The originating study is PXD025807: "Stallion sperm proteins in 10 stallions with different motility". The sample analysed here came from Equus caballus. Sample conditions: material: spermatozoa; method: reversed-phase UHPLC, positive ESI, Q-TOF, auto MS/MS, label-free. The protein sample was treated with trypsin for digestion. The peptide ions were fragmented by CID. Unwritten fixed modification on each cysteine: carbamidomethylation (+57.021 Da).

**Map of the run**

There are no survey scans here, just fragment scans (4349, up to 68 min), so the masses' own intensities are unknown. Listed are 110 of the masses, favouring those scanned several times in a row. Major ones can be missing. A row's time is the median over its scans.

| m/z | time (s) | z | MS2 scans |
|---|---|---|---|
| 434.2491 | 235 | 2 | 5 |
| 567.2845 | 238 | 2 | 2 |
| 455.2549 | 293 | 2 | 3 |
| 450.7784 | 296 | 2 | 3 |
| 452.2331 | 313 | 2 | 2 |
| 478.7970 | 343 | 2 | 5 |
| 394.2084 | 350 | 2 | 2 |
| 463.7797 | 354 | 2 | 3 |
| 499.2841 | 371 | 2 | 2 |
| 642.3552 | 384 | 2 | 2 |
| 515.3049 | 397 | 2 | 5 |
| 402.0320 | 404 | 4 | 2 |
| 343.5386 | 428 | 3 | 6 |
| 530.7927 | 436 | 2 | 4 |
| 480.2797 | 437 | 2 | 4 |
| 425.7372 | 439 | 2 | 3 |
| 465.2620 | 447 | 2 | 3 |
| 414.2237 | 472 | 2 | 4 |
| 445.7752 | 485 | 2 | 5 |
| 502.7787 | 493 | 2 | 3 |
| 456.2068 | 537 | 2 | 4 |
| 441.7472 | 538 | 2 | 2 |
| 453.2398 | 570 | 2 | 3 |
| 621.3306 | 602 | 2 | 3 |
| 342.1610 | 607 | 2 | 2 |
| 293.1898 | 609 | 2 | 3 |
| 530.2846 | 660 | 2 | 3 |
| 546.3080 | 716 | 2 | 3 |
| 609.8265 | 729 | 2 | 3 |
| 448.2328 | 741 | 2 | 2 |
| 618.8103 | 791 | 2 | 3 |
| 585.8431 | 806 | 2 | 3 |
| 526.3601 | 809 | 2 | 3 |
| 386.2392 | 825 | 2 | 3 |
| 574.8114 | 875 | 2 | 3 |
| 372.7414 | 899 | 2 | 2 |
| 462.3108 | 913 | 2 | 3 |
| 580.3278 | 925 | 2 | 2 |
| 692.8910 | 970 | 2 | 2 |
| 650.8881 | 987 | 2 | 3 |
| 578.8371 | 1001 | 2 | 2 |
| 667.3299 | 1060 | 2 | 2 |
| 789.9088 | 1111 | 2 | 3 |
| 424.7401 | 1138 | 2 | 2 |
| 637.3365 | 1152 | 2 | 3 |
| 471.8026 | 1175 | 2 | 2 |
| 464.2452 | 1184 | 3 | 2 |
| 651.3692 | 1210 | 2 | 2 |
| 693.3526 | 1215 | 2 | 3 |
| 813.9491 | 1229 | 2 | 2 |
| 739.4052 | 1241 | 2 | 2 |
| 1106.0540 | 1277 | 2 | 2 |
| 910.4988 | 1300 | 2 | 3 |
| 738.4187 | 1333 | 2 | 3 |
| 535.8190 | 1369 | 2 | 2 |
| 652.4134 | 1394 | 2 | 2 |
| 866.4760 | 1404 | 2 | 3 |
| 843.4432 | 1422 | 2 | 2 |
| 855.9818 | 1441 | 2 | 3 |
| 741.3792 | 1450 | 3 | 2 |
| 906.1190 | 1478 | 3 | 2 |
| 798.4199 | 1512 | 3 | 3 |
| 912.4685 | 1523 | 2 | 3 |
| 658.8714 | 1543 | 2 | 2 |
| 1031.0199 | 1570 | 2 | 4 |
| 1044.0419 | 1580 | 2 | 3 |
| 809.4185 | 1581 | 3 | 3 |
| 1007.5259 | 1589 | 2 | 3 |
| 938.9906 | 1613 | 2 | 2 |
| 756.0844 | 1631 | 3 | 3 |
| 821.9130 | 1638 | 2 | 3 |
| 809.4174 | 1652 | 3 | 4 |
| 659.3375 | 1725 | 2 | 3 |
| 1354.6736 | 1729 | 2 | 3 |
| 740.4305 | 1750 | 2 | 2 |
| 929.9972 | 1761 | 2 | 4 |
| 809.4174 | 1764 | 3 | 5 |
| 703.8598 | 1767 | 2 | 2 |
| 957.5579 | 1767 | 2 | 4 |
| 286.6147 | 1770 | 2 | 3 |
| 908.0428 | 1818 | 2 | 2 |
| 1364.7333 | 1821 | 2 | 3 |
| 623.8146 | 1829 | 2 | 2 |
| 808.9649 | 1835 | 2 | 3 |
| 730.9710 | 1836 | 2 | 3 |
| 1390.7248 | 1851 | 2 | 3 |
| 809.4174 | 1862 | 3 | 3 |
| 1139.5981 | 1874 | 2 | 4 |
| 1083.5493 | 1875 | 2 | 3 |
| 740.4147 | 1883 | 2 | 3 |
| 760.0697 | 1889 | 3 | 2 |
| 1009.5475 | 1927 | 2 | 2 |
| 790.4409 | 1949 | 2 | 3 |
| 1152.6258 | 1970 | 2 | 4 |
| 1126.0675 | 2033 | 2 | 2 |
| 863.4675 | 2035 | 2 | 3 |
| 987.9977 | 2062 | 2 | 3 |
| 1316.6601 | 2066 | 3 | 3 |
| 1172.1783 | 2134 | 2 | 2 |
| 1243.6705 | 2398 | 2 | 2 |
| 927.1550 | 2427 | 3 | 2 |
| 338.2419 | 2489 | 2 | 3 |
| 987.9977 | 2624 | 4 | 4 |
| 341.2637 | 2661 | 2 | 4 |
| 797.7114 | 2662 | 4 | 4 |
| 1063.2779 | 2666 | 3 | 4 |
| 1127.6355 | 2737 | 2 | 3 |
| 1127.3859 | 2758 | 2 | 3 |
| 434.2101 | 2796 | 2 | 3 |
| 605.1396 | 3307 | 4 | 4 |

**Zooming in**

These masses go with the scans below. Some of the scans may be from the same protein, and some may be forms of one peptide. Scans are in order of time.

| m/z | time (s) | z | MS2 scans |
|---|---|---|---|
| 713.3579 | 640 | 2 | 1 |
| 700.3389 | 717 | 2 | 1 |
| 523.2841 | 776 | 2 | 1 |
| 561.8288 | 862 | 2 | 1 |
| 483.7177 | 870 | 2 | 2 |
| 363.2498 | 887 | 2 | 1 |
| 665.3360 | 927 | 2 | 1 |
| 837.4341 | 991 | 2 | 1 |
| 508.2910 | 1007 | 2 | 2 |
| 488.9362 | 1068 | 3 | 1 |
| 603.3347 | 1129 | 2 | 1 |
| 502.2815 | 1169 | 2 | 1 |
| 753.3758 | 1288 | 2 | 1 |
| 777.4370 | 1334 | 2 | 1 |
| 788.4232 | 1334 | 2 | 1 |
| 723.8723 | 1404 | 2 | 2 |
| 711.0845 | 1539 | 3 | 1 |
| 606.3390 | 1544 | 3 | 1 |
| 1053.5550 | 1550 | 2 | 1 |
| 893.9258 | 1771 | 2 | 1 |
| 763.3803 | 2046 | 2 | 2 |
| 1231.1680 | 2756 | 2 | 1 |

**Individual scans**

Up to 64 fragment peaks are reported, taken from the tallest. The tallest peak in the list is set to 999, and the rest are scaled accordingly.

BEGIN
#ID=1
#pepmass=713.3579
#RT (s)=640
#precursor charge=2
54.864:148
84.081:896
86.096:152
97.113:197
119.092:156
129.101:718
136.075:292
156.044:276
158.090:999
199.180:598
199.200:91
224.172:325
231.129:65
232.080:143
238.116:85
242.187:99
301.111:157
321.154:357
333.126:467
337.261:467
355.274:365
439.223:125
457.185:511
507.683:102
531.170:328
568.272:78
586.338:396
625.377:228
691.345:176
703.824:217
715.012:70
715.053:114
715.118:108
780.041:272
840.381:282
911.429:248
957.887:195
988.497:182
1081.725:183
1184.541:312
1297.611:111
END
Possible identities: {"KLICATNGQ(+0.98)TYR": "85%", "KLICATN(+0.98)GQTYR": "10%"}
The site of the modification is ambiguous.
Protein: Kazal-like domain-containing protein (LOC102149479, A0A9L0S0X5)
Fragment ions for the first candidate: 84.081 (K-NH3 immonium) | 86.096 (L/I immonium) | 136.075 (Y immonium) | 158.090 (y1-NH3) | 224.172 (b2-H2O) | 242.187 (b2) | 321.154 (y2-NH3) | 333.126 (int. CAT) | 337.261 (b3-H2O) | 355.274 (b3) | 439.223 (y3) | 568.272 (y4) | 586.338 (b5) | 840.381 (y7) | 911.429 (y8) | 1184.541 (y10) | 1297.611 (y11)

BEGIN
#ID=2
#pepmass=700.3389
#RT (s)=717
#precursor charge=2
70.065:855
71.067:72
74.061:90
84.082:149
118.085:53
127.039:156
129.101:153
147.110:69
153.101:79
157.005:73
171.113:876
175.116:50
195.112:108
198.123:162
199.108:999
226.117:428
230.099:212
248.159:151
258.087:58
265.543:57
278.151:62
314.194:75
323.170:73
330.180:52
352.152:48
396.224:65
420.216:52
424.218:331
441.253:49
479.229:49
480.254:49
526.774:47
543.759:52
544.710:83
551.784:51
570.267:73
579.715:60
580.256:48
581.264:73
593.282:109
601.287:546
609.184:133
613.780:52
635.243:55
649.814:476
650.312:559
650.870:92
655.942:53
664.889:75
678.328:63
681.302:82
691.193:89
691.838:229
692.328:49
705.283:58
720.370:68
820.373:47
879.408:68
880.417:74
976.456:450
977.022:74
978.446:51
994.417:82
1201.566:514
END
Possible identities: {"TPPQPCPAATMTK": "99%"}
Protein: IQ domain-containing protein N (A0A9L0S995)
Fragment ions: 70.065 (P immonium) | 74.061 (a1) | 84.082 (K-NH3 immonium) | 129.101 (y1-H2O) | 147.110 (y1) | 171.113 (a2) | 195.112 (int. PP) | 198.123 (int. PQ-CO) | 199.108 (b2) | 226.117 (int. PQ) | 248.159 (y2) | 278.151 (b3-H2O) | 323.170 (int. PPQ) | 396.224 (a4) | 424.218 (b4) | 543.759 (y10-H2O(2+)) | 580.256 (int. PPQPC) | 601.287 (y11(2+)) | 649.814 (y12(2+)) | 650.312 (y12(2+) M+1) | 681.302 (b6) | 879.408 (y8) | 880.417 (y8 M+1) | 976.456 (y9) | 1201.566 (y11)

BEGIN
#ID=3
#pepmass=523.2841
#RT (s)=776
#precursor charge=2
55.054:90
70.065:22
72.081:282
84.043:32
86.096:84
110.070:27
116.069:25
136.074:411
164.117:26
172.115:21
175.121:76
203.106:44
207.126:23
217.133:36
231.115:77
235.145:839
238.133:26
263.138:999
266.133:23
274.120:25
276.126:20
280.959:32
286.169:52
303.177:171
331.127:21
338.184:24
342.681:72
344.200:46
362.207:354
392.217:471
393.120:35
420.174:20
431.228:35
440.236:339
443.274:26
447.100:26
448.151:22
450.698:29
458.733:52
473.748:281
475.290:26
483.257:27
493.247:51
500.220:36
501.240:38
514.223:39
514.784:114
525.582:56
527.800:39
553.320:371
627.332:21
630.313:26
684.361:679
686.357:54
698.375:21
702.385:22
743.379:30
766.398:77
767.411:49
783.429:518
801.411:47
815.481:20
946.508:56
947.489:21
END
Possible identities: {"VYVMLHQR": "99%"}
Protein: Zona pellucida binding protein (ZPBP, A0A3Q2GWC0)
Fragment ions: 72.081 (V immonium) | 84.043 (Q-NH3 immonium) | 86.096 (L/I immonium) | 110.070 (H immonium) | 136.074 (Y immonium) | 175.121 (y1) | 231.115 (int. VM) | 235.145 (a2) | 263.138 (b2) | 303.177 (y2) | 342.681 (y5(2+)) | 344.200 (b3-H2O) | 362.207 (b3) | 392.217 (y6(2+)) | 440.236 (y3) | 473.748 (y7(2+)) | 493.247 (b4) | 553.320 (y4) | 684.361 (y5) | 766.398 (y6-NH3) | 783.429 (y6)

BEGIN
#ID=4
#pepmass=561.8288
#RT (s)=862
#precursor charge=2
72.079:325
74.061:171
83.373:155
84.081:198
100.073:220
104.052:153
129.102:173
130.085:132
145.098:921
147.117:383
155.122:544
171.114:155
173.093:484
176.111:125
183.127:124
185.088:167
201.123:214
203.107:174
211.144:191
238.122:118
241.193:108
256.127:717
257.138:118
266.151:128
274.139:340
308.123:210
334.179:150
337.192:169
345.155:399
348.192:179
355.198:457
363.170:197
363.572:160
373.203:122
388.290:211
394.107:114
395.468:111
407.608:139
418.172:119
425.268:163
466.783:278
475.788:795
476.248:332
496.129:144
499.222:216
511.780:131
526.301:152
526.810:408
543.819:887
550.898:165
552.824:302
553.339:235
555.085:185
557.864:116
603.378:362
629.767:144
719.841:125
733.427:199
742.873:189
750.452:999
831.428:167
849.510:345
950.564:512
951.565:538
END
Possible identities: {"ATTVFNTLKK": "99%"}
Protein: Sperm equatorial segment protein 1 (SPESP1, A0A3Q2HFA8)
Fragment ions: 72.079 (V immonium) | 74.061 (T immonium) | 84.081 (K-NH3 immonium) | 129.102 (y1-H2O) | 130.085 (y1-NH3) | 145.098 (a2) | 173.093 (b2) | 201.123 (int. TV) | 256.127 (b3-H2O) | 274.139 (b3) | 348.192 (int. TVF) | 355.198 (b4-H2O) | 373.203 (b4) | 388.290 (y3) | 425.268 (y7(2+)) | 466.783 (y8-H2O(2+)) | 475.788 (y8(2+)) | 476.248 (int. FNTL) | 526.301 (y9(2+)) | 552.824 (prec-H2O(2+)) | 603.378 (y5) | 733.427 (y6-NH3) | 750.452 (y6) | 831.428 (b8-NH3) | 849.510 (y7) | 950.564 (y8) | 951.565 (y8 M+1)

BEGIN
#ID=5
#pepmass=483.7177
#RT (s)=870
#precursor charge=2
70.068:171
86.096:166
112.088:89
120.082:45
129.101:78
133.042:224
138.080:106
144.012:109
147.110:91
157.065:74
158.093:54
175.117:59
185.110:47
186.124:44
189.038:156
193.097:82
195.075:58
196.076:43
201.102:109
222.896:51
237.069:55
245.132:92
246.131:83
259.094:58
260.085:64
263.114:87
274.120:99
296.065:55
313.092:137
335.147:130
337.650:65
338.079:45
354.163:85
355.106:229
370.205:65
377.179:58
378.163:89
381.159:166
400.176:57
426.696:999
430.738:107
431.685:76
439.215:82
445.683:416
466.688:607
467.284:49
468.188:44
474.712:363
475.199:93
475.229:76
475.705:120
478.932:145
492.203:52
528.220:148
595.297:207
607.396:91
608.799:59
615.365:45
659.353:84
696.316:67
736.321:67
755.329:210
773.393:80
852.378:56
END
Possible identities: {"NPCIFCR": "95%"}
Protein: Kazal-like domain-containing protein (LOC102149479, A0A9L0S0X5)
Fragment ions: 86.096 (L/I immonium) | 112.088 (R-NH3 immonium) | 120.082 (F immonium) | 133.042 (C(cam) immonium) | 158.093 (y1-NH3) | 175.117 (y1) | 195.075 (b2-NH3) | 335.147 (y2) | 355.106 (b3-NH3) | 378.163 (y5(2+)) | 426.696 (y6(2+)) | 468.188 (b4-NH3) | 474.712 (prec-H2O(2+)) | 475.199 (prec-NH3(2+)) | 595.297 (y4) | 755.329 (y5) | 852.378 (y6)

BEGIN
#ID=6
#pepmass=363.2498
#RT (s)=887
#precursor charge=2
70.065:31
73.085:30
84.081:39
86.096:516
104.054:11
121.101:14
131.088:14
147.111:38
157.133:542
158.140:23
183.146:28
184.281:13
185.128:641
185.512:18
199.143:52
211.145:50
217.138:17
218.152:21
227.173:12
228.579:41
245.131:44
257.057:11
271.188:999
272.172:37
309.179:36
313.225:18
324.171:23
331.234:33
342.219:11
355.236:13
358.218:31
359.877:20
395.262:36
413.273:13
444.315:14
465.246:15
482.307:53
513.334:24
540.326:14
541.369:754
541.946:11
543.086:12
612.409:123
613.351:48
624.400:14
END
Possible identities: {"LAPIIAK": "50%", "LAPLLAK": "50%"}
Leucine and isoleucine cannot be told apart here.
Protein: Ferrochelatase (FECH, F6SY68)
Fragment ions for the first candidate: 70.065 (P immonium) | 84.081 (K-NH3 immonium) | 86.096 (L/I immonium) | 147.111 (y1) | 157.133 (a2) | 185.128 (b2) | 211.145 (int. PI) | 218.152 (y2) | 227.173 (int. II) | 271.188 (y5(2+)) | 313.225 (y3-H2O) | 331.234 (y3) | 395.262 (b4) | 444.315 (y4) | 541.369 (y5) | 612.409 (y6)

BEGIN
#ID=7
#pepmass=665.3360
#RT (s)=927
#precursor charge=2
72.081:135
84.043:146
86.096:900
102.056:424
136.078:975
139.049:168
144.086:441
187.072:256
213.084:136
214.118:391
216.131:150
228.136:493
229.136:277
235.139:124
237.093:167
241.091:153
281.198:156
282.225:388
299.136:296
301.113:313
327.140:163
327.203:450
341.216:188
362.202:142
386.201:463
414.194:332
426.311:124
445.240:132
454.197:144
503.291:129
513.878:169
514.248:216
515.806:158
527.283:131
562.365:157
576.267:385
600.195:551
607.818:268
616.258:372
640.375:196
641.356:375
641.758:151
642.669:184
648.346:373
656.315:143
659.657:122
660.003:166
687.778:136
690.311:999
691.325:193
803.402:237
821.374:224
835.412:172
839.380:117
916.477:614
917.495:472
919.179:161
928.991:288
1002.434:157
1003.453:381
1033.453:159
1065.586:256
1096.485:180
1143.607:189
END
Possible identities: {"GEGGILINSQGER": "90%"}
Protein: Succinate dehydrogenase [ubiquinone] flavoprotein subunit, mitochondrial (SDHA, A0A3Q2LMT8)
Fragment ions: 84.043 (E-H2O immonium) | 86.096 (L/I immonium) | 187.072 (b2) | 228.136 (int. GGI) | 301.113 (b4) | 341.216 (int. LIN) | 386.201 (a5) | 414.194 (b5) | 527.283 (b6) | 576.267 (y5) | 640.375 (b7) | 690.311 (y6) | 803.402 (y7) | 916.477 (y8) | 1143.607 (y11)

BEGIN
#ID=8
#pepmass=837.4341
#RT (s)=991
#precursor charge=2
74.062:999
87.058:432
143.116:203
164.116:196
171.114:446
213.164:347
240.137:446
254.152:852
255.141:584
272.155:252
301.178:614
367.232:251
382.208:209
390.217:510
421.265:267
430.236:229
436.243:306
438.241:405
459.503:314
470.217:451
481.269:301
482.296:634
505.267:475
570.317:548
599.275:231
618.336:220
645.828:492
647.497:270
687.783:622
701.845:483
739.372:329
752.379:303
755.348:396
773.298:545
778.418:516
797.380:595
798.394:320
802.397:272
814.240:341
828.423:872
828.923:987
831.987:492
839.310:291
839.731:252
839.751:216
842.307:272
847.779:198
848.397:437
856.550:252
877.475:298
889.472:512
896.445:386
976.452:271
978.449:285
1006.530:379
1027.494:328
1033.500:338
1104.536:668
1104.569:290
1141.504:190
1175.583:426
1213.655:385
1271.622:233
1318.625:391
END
Possible identities: {"GITINAAHVEYSTAAR": "99%"}
Protein: Elongation factor Tu (TUFM, F7E244)
Fragment ions: 143.116 (a2) | 171.114 (b2) | 254.152 (b3-H2O) | 367.232 (b4-H2O) | 430.236 (b9-H2O(2+)) | 481.269 (b5-H2O) | 505.267 (y5) | 570.317 (b6) | 701.845 (y13(2+)) | 752.379 (y14(2+)) | 778.418 (b8) | 797.380 (y7) | 828.423 (prec-H2O(2+)) | 828.923 (prec-NH3(2+)) | 877.475 (b9) | 896.445 (y8) | 1006.530 (b10) | 1033.500 (y9) | 1104.536 (y10) | 1175.583 (y11) | 1271.622 (y12-H2O)

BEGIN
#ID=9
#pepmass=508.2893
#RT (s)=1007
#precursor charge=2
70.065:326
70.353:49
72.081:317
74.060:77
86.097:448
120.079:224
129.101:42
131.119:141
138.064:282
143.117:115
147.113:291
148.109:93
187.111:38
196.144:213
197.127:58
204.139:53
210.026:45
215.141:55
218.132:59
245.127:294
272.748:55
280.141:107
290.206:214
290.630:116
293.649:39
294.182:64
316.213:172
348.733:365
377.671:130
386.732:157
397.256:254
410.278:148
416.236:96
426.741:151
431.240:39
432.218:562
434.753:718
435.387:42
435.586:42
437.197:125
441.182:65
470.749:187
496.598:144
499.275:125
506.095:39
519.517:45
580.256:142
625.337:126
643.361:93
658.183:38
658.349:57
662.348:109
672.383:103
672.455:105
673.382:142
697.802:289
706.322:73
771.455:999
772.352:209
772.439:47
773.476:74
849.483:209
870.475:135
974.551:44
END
Possible identities: {"FPVIQHFK": "80%", "anything else": "20%"}
Protein: Serine/threonine-protein phosphatase 2A activator (PTPA, A0A5F5PWU1), if the peptide is right
Fragment ions: 70.065 (P immonium) | 72.081 (V immonium) | 86.097 (L/I immonium) | 120.079 (F immonium) | 129.101 (y1-H2O) | 147.113 (y1) | 245.127 (b2) | 294.182 (y2) | 431.240 (y3) | 434.753 (y7(2+)) | 499.275 (prec-H2O(2+)) | 672.383 (y5) | 771.455 (y6)

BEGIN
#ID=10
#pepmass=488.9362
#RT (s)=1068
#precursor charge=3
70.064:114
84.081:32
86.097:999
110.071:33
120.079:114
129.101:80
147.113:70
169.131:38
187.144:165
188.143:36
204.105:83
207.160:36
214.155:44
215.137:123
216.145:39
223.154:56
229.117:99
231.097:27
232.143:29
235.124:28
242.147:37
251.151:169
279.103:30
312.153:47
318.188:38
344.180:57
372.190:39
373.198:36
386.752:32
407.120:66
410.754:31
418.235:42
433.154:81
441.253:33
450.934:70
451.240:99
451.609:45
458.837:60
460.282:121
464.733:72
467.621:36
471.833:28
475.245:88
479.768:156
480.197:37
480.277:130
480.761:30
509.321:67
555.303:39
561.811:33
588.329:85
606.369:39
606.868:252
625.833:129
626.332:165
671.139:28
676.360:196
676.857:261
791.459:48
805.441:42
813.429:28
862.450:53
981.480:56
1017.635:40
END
Possible identities: {"ITESDVKGELFVK": "99%"}
Protein: Izumo sperm-oocyte fusion 1 (IZUMO1, A0A3Q2KUM8)
Fragment ions: 84.081 (K-NH3 immonium) | 86.097 (L/I immonium) | 120.079 (F immonium) | 129.101 (y1-H2O) | 147.113 (y1) | 187.144 (a2) | 215.137 (b2) | 318.188 (y5(2+)) | 344.180 (b3) | 410.754 (y7(2+)) | 433.154 (int. TESD) | 451.240 (y12(3+)) | 460.282 (y8(2+)) | 625.833 (y11(2+)) | 626.332 (y11(2+) M+1) | 676.360 (y12(2+)) | 676.857 (y12(2+) M+1)

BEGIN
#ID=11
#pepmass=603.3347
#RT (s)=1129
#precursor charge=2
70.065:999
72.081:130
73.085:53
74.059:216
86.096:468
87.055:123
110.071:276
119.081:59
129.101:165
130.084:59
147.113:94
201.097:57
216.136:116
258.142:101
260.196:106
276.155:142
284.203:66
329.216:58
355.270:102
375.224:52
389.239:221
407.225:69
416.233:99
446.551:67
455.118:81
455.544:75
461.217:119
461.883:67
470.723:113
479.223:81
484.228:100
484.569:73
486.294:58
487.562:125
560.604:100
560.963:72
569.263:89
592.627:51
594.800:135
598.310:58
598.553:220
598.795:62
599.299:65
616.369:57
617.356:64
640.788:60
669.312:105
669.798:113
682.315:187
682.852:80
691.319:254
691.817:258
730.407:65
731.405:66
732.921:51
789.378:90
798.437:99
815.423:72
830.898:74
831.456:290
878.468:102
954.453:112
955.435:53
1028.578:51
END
Possible identities: {"KMAKEEVIEK picked at isotope +1": "65%", "GIGFGGLTQVEK": "10%", "anything else": "25%"}
Another sequence also explains some of the peaks.
Protein: EF-hand calcium-binding domain-containing protein 6 (EFCAB6, A0A9L0TRB5), if the peptide is right
Fragment ions for the first candidate: 72.081 (V immonium) | 86.096 (L/I immonium) | 129.101 (y1-H2O) | 130.084 (y1-NH3) | 147.113 (y1) | 258.142 (y2-H2O) | 276.155 (y2) | 389.239 (y3) | 617.356 (y5)

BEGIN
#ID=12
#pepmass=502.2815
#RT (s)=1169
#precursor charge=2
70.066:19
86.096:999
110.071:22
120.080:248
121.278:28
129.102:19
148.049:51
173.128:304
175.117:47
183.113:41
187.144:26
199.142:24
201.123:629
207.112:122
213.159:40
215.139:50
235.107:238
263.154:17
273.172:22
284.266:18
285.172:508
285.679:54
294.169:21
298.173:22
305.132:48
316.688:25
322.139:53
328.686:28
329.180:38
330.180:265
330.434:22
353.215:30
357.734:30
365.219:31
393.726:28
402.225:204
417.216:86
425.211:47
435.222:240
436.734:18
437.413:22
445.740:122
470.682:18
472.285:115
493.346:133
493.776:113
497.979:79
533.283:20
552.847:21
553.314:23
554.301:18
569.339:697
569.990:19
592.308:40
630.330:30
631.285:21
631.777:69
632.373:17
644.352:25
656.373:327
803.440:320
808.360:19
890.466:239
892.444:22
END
Possible identities: {"ISFSPPLSR": "99%"}
Protein: L-amino-acid oxidase (IL4I1, A0A5F5PJ15)
Fragment ions: 70.066 (P immonium) | 86.096 (L/I immonium) | 120.080 (F immonium) | 173.128 (a2) | 175.117 (y1) | 183.113 (b2-H2O) | 201.123 (b2) | 207.112 (int. SF-CO) | 235.107 (int. SF) | 285.172 (y5(2+)) | 298.173 (int. PLS) | 322.139 (int. SFS) | 328.686 (y6(2+)) | 330.180 (b3-H2O) | 402.225 (y7(2+)) | 417.216 (b4-H2O) | 435.222 (b4) | 436.734 (y8-H2O(2+)) | 445.740 (y8(2+)) | 472.285 (y4) | 493.776 (prec-NH3(2+)) | 569.339 (y5) | 656.373 (y6) | 803.440 (y7) | 890.466 (y8)

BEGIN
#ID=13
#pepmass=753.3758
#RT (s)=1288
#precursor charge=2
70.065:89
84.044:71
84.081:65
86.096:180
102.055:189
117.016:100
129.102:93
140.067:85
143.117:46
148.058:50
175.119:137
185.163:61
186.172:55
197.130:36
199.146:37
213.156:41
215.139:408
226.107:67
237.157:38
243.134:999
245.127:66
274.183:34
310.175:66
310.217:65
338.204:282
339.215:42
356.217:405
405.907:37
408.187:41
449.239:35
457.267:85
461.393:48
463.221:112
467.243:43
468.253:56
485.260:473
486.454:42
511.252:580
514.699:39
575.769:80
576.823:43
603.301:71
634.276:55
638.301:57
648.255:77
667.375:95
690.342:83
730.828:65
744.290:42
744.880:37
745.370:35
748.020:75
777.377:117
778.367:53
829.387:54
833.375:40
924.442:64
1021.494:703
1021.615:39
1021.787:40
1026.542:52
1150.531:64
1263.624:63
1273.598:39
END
Possible identities: {"ELLEPFSSEEAVR": "99%"}
Protein: L-lactate dehydrogenase (LDHAL6B, A0A9L0SXS2)
Fragment ions: 70.065 (P immonium) | 84.044 (E-H2O immonium) | 86.096 (L/I immonium) | 102.055 (a1) | 175.119 (y1) | 215.139 (a2) | 243.134 (b2) | 245.127 (int. PF) | 274.183 (y2) | 338.204 (b3-H2O) | 356.217 (b3) | 457.267 (a4) | 467.243 (b4-H2O) | 485.260 (b4) | 511.252 (y9(2+)) | 575.769 (y10(2+)) | 603.301 (y5) | 690.342 (y6) | 777.377 (y7) | 924.442 (y8) | 1021.494 (y9) | 1150.531 (y10) | 1263.624 (y11)

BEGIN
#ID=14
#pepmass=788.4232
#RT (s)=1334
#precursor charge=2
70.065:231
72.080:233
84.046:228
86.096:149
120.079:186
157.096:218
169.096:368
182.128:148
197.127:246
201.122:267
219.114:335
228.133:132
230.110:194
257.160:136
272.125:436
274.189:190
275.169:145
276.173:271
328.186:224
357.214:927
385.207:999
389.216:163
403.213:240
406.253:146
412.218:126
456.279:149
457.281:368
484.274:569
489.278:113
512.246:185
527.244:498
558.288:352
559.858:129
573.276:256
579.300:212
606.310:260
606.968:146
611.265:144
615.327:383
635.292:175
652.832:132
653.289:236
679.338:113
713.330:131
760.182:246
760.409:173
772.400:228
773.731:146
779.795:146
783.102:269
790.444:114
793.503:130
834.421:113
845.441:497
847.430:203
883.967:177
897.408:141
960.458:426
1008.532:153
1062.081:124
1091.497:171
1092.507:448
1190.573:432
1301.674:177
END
Possible identities: none found

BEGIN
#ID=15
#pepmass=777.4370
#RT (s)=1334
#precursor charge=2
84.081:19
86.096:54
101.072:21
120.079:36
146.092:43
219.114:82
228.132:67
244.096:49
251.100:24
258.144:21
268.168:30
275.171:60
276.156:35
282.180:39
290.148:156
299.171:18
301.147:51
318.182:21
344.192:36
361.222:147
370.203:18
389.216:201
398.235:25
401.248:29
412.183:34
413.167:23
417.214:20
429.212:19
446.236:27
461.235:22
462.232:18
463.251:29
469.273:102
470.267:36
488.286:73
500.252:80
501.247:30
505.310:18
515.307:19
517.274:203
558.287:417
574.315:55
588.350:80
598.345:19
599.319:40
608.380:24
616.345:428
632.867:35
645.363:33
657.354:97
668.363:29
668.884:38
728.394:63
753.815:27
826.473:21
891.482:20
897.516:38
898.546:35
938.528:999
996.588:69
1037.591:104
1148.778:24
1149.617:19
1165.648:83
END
Possible identities: {"FAAVQVPIAVPADQK": "99%"}
Protein: Calcium binding tyrosine phosphorylation regulated (CABYR, F7ATI8)
Fragment ions: 84.081 (K-NH3 immonium) | 86.096 (L/I immonium) | 120.079 (F immonium) | 219.114 (b2) | 228.132 (int. VQ) | 258.144 (y2-NH3) | 275.171 (y2) | 282.180 (int. PIA) | 290.148 (b3) | 299.171 (int. AVQ) | 361.222 (a4) | 389.216 (b4) | 398.235 (int. AVQV) | 412.183 (int. PADQ) | 461.235 (y4) | 500.252 (b5-NH3) | 517.274 (b5) | 558.287 (y5) | 588.350 (a6) | 599.319 (b6-NH3) | 616.345 (b6) | 632.867 (y12(2+)) | 657.354 (y6) | 728.394 (y7) | 826.473 (b8) | 897.516 (b9) | 938.528 (y9) | 996.588 (b10) | 1037.591 (y10) | 1165.648 (y11)

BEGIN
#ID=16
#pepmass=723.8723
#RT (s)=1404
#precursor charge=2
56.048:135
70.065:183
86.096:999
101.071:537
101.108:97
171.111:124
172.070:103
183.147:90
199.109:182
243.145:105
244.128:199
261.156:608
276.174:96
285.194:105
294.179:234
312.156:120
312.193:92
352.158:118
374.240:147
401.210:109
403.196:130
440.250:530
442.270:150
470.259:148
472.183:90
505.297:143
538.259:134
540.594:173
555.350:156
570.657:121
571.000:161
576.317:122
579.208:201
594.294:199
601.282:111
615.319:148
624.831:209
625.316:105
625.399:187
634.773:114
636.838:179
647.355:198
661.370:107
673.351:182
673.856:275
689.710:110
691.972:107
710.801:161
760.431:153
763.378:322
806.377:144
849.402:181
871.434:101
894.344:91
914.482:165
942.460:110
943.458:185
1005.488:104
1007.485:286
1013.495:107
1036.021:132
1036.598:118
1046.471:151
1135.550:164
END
Possible identities: {"TPLQSCLAAMINK": "99%"}
Protein: IQ domain-containing protein N (A0A9L0S995)
Fragment ions: 70.065 (P immonium) | 86.096 (L/I immonium) | 101.071 (Q immonium) | 101.108 (K immonium) | 171.111 (a2) | 199.109 (b2) | 243.145 (y2-H2O) | 244.128 (y2-NH3) | 261.156 (y2) | 294.179 (b3-H2O) | 312.193 (b3) | 374.240 (y3) | 440.250 (b4) | 576.317 (y5) | 624.831 (y11(2+)) | 647.355 (y6) | 673.351 (y12(2+)) | 673.856 (y12(2+) M+1) | 760.431 (y7) | 871.434 (b8) | 942.460 (b9) | 1007.485 (y9) | 1135.550 (y10)

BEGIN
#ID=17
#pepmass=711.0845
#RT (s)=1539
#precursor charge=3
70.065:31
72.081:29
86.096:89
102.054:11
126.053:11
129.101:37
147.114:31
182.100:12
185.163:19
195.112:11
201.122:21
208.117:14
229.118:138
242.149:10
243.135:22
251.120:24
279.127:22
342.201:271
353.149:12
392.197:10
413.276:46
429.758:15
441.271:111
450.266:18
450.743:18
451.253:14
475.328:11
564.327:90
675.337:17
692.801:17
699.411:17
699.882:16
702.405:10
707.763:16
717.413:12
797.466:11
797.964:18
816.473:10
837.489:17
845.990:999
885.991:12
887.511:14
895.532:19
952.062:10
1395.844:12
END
Possible identities: {"VELVPPTPAEIPTAIQSLKK": "90%"}
Protein: ATP synthase subunit (F7BYD1)
Fragment ions: 70.065 (P immonium) | 72.081 (V immonium) | 86.096 (L/I immonium) | 102.054 (E immonium) | 129.101 (y1-H2O) | 147.114 (y1) | 195.112 (int. PP) | 201.122 (a2) | 229.118 (b2) | 242.149 (int. IQ) | 243.135 (int. EL) | 342.201 (b3) | 413.276 (a4) | 441.271 (b4) | 475.328 (y4) | 797.466 (y15(2+)) | 797.964 (y15(2+) M+1) | 837.489 (y16-NH3(2+)) | 845.990 (y16(2+)) | 895.532 (y17(2+)) | 952.062 (y18(2+)) | 1395.844 (y13)

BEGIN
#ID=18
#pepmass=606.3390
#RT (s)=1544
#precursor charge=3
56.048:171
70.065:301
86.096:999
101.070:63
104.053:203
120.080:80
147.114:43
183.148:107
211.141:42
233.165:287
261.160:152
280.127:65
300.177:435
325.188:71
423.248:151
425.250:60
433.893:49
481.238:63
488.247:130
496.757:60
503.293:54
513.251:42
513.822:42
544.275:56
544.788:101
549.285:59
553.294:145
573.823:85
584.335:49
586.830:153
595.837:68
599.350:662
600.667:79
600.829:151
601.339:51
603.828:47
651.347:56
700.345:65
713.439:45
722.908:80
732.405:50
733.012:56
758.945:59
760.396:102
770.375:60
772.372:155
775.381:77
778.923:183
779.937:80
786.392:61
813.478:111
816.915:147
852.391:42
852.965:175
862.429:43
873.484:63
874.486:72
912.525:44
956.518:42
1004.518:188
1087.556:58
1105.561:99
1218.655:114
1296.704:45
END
Possible identities: {"LFLDRDLMTLPIQNK": "99%"}
Protein: Ferrochelatase (FECH, F6SY68)
Fragment ions: 70.065 (P immonium) | 86.096 (L/I immonium) | 101.070 (Q immonium) | 104.053 (M immonium) | 120.080 (F immonium) | 147.114 (y1) | 233.165 (a2) | 261.160 (b2) | 300.177 (y5(2+)) | 544.275 (b9-H2O(2+)) | 553.294 (b9(2+)) | 586.830 (y10(2+)) | 599.350 (y5) | 600.667 (prec-NH3(3+)) | 600.829 (b10-H2O(2+)) | 732.405 (a6) | 760.396 (b6) | 778.923 (b13(2+)) | 813.478 (y7) | 873.484 (b7) | 1004.518 (b8) | 1087.556 (b9-H2O) | 1105.561 (b9) | 1218.655 (b10)

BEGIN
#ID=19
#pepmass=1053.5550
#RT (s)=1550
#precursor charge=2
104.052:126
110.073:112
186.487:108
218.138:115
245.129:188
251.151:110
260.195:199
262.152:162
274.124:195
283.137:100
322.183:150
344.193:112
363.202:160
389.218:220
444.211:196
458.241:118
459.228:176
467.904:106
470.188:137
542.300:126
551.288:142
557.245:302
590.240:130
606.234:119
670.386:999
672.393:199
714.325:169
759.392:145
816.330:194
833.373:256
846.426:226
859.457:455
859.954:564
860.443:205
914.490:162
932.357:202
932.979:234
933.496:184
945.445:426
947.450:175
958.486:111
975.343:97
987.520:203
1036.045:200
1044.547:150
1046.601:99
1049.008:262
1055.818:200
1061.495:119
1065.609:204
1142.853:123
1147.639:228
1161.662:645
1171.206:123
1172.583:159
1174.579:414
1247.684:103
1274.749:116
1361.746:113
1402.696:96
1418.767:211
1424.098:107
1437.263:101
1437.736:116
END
Possible identities: {"IQFPGECLPPPSLPPITSR": "90%"}
Protein: Cilia and flagella associated protein 276 (CFAP276, F6WJY6)
Fragment ions: 245.129 (y2-NH3) | 262.152 (y2) | 363.202 (y3) | 389.218 (b3) | 670.386 (y6) | 859.457 (y16(2+)) | 859.954 (y16(2+) M+1) | 932.979 (y17(2+)) | 945.445 (b8) | 1044.547 (prec-H2O(2+)) | 1046.601 (y10-H2O) | 1161.662 (y11) | 1274.749 (y12)

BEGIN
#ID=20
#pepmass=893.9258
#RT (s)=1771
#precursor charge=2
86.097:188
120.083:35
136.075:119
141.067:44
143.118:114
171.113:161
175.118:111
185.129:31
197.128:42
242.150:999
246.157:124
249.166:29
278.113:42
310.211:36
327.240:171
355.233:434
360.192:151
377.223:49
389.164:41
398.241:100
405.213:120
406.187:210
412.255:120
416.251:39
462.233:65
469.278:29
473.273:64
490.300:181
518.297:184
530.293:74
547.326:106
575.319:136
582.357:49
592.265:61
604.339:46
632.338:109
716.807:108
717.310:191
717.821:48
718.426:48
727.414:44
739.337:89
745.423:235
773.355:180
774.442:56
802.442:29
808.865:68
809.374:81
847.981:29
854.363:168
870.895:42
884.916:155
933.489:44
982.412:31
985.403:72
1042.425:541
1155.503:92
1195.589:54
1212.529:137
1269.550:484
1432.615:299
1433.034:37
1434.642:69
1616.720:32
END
Possible identities: {"GLALYGGLGMDFWCAR": "99%"}
Protein: Acrosin-binding protein (ACRBP, A0A9L0R2I4)
Fragment ions: 86.097 (L/I immonium) | 120.083 (F immonium) | 136.075 (Y immonium) | 143.118 (a2) | 171.113 (b2) | 175.118 (y1) | 185.129 (int. LA) | 242.150 (b3) | 246.157 (y2) | 278.113 (int. YGG) | 327.240 (a4) | 355.233 (b4) | 389.164 (y3-NH3) | 405.213 (int. ALYG) | 406.187 (y3) | 490.300 (a5) | 518.297 (b5) | 547.326 (a6) | 575.319 (b6) | 592.265 (y4) | 632.338 (b7) | 716.807 (y12(2+)) | 727.414 (b8-H2O) | 739.337 (y5) | 745.423 (b8) | 773.355 (y13(2+)) | 802.442 (b9) | 808.865 (y14(2+)) | 854.363 (y6) | 884.916 (prec-H2O(2+)) | 933.489 (b10) | 985.403 (y7) | 1042.425 (y8) | 1155.503 (y9) | 1195.589 (b12) | 1212.529 (y10) | 1269.550 (y11) | 1432.615 (y12) | 1616.720 (y14)

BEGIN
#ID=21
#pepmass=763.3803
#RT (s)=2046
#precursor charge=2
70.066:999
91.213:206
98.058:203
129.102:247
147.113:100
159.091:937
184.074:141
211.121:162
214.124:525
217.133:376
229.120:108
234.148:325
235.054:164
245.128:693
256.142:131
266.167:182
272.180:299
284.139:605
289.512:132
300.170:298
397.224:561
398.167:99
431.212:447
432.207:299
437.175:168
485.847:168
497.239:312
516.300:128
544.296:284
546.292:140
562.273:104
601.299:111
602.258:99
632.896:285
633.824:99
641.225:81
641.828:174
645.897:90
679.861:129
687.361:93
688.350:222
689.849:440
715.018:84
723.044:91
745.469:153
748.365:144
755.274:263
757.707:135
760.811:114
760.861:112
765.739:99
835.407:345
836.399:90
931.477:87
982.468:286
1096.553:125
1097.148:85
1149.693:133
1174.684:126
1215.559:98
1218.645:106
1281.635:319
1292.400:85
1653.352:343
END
Possible identities: {"FPWLFSFGYFSK": "99%"}
Protein: Saccharopine dehydrogenase-like oxidoreductase (SCCPDH, F6VHF2)
Fragment ions: 70.066 (P immonium) | 129.102 (y1-H2O) | 147.113 (y1) | 159.091 (W immonium) | 217.133 (a2) | 234.148 (y2) | 245.128 (b2) | 397.224 (int. PWL) | 431.212 (b3) | 516.300 (a4) | 544.296 (b4) | 601.299 (y5) | 689.849 (y11(2+)) | 748.365 (y6) | 835.407 (y7) | 982.468 (b8) | 1281.635 (y10)

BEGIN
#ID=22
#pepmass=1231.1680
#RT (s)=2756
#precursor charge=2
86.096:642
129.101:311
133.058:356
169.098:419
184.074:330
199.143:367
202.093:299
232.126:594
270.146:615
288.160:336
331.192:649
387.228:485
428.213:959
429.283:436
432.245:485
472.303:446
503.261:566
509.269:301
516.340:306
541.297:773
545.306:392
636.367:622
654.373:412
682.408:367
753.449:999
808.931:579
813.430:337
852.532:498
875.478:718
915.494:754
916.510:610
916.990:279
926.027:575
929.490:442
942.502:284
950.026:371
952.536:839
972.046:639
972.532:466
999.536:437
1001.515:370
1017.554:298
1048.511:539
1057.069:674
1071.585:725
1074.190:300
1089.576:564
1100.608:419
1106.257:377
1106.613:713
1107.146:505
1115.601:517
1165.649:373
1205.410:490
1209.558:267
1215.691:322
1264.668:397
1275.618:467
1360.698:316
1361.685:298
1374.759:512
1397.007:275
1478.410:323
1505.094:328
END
Possible identities: {"ADIQLLVYTIDDLIDKLSTVVN": "99%"}
Protein: Palmitoyl-protein thioesterase ABHD10, mitochondrial (ABHD10, F6ZNA7)
Fragment ions: 86.096 (L/I immonium) | 232.126 (y2) | 331.192 (y3) | 428.213 (b4) | 432.245 (y4) | 541.297 (b5) | 636.367 (b6-H2O) | 654.373 (b6) | 753.449 (b7) | 875.478 (y8) | 915.494 (b16(2+)) | 916.510 (b8) | 972.046 (b17(2+)) | 999.536 (b9-H2O) | 1017.554 (b9) | 1057.069 (b19-H2O(2+)) | 1106.613 (b20-H2O(2+)) | 1115.601 (b20(2+)) | 1360.698 (b12)

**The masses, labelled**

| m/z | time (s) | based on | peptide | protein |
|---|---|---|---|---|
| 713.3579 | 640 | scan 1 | KLICATNGQ(+0.98)TYR (site uncertain) | Kazal-like domain-containing protein (A0A9L0S0X5) |
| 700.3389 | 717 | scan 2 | TPPQPCPAATMTK | IQ domain-containing protein N (A0A9L0S995) |
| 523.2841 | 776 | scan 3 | VYVMLHQR | ZPBP |
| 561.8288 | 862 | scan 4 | ATTVFNTLKK | SPESP1 |
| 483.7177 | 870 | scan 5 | NPCIFCR | Kazal-like domain-containing protein (A0A9L0S0X5) |
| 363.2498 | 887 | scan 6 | LAPIIAK (I or L uncertain) | FECH |
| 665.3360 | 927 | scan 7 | GEGGILINSQGER | SDHA |
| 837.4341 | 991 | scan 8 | GITINAAHVEYSTAAR | TUFM |
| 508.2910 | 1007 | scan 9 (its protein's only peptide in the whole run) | FPVIQHFK (uncertain) | PTPA, if the peptide is right (rests on one peptide) |
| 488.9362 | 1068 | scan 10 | ITESDVKGELFVK | IZUMO1 |
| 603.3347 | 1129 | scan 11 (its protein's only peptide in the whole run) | KMAKEEVIEK picked at isotope +1 (uncertain) | EFCAB6, if the peptide is right (rests on one peptide) |
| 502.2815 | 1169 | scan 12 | ISFSPPLSR | IL4I1 |
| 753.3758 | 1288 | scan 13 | ELLEPFSSEEAVR | LDHAL6B |
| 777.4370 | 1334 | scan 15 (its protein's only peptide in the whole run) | FAAVQVPIAVPADQK | CABYR (rests on one peptide) |
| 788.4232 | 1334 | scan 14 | no label | - |
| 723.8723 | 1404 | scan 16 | TPLQSCLAAMINK | IQ domain-containing protein N (A0A9L0S995) |
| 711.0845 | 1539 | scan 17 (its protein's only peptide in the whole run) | VELVPPTPAEIPTAIQSLKK | ATP synthase subunit (F7BYD1) (rests on one peptide) |
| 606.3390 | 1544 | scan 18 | LFLDRDLMTLPIQNK | FECH |
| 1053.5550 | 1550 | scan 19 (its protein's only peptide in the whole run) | IQFPGECLPPPSLPPITSR | CFAP276 (rests on one peptide) |
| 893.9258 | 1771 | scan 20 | GLALYGGLGMDFWCAR | ACRBP |
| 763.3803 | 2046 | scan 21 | FPWLFSFGYFSK | SCCPDH |
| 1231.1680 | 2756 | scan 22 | ADIQLLVYTIDDLIDKLSTVVN | ABHD10 |

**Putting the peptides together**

- Scans 1 and 5: 2 peptides of Kazal-like domain-containing protein (LOC102149479, A0A9L0S0X5). These scans cover residues 50-68 of its 85 residues.
- Scans 2 and 16: 2 peptides of IQ domain-containing protein N (A0A9L0S995). These scans cover residues 317-329 and 462-474 of its 3469 residues.
- Scans 6 and 18: 2 peptides of Ferrochelatase (FECH, F6SY68). These scans cover residues 20-41 of its 351 residues.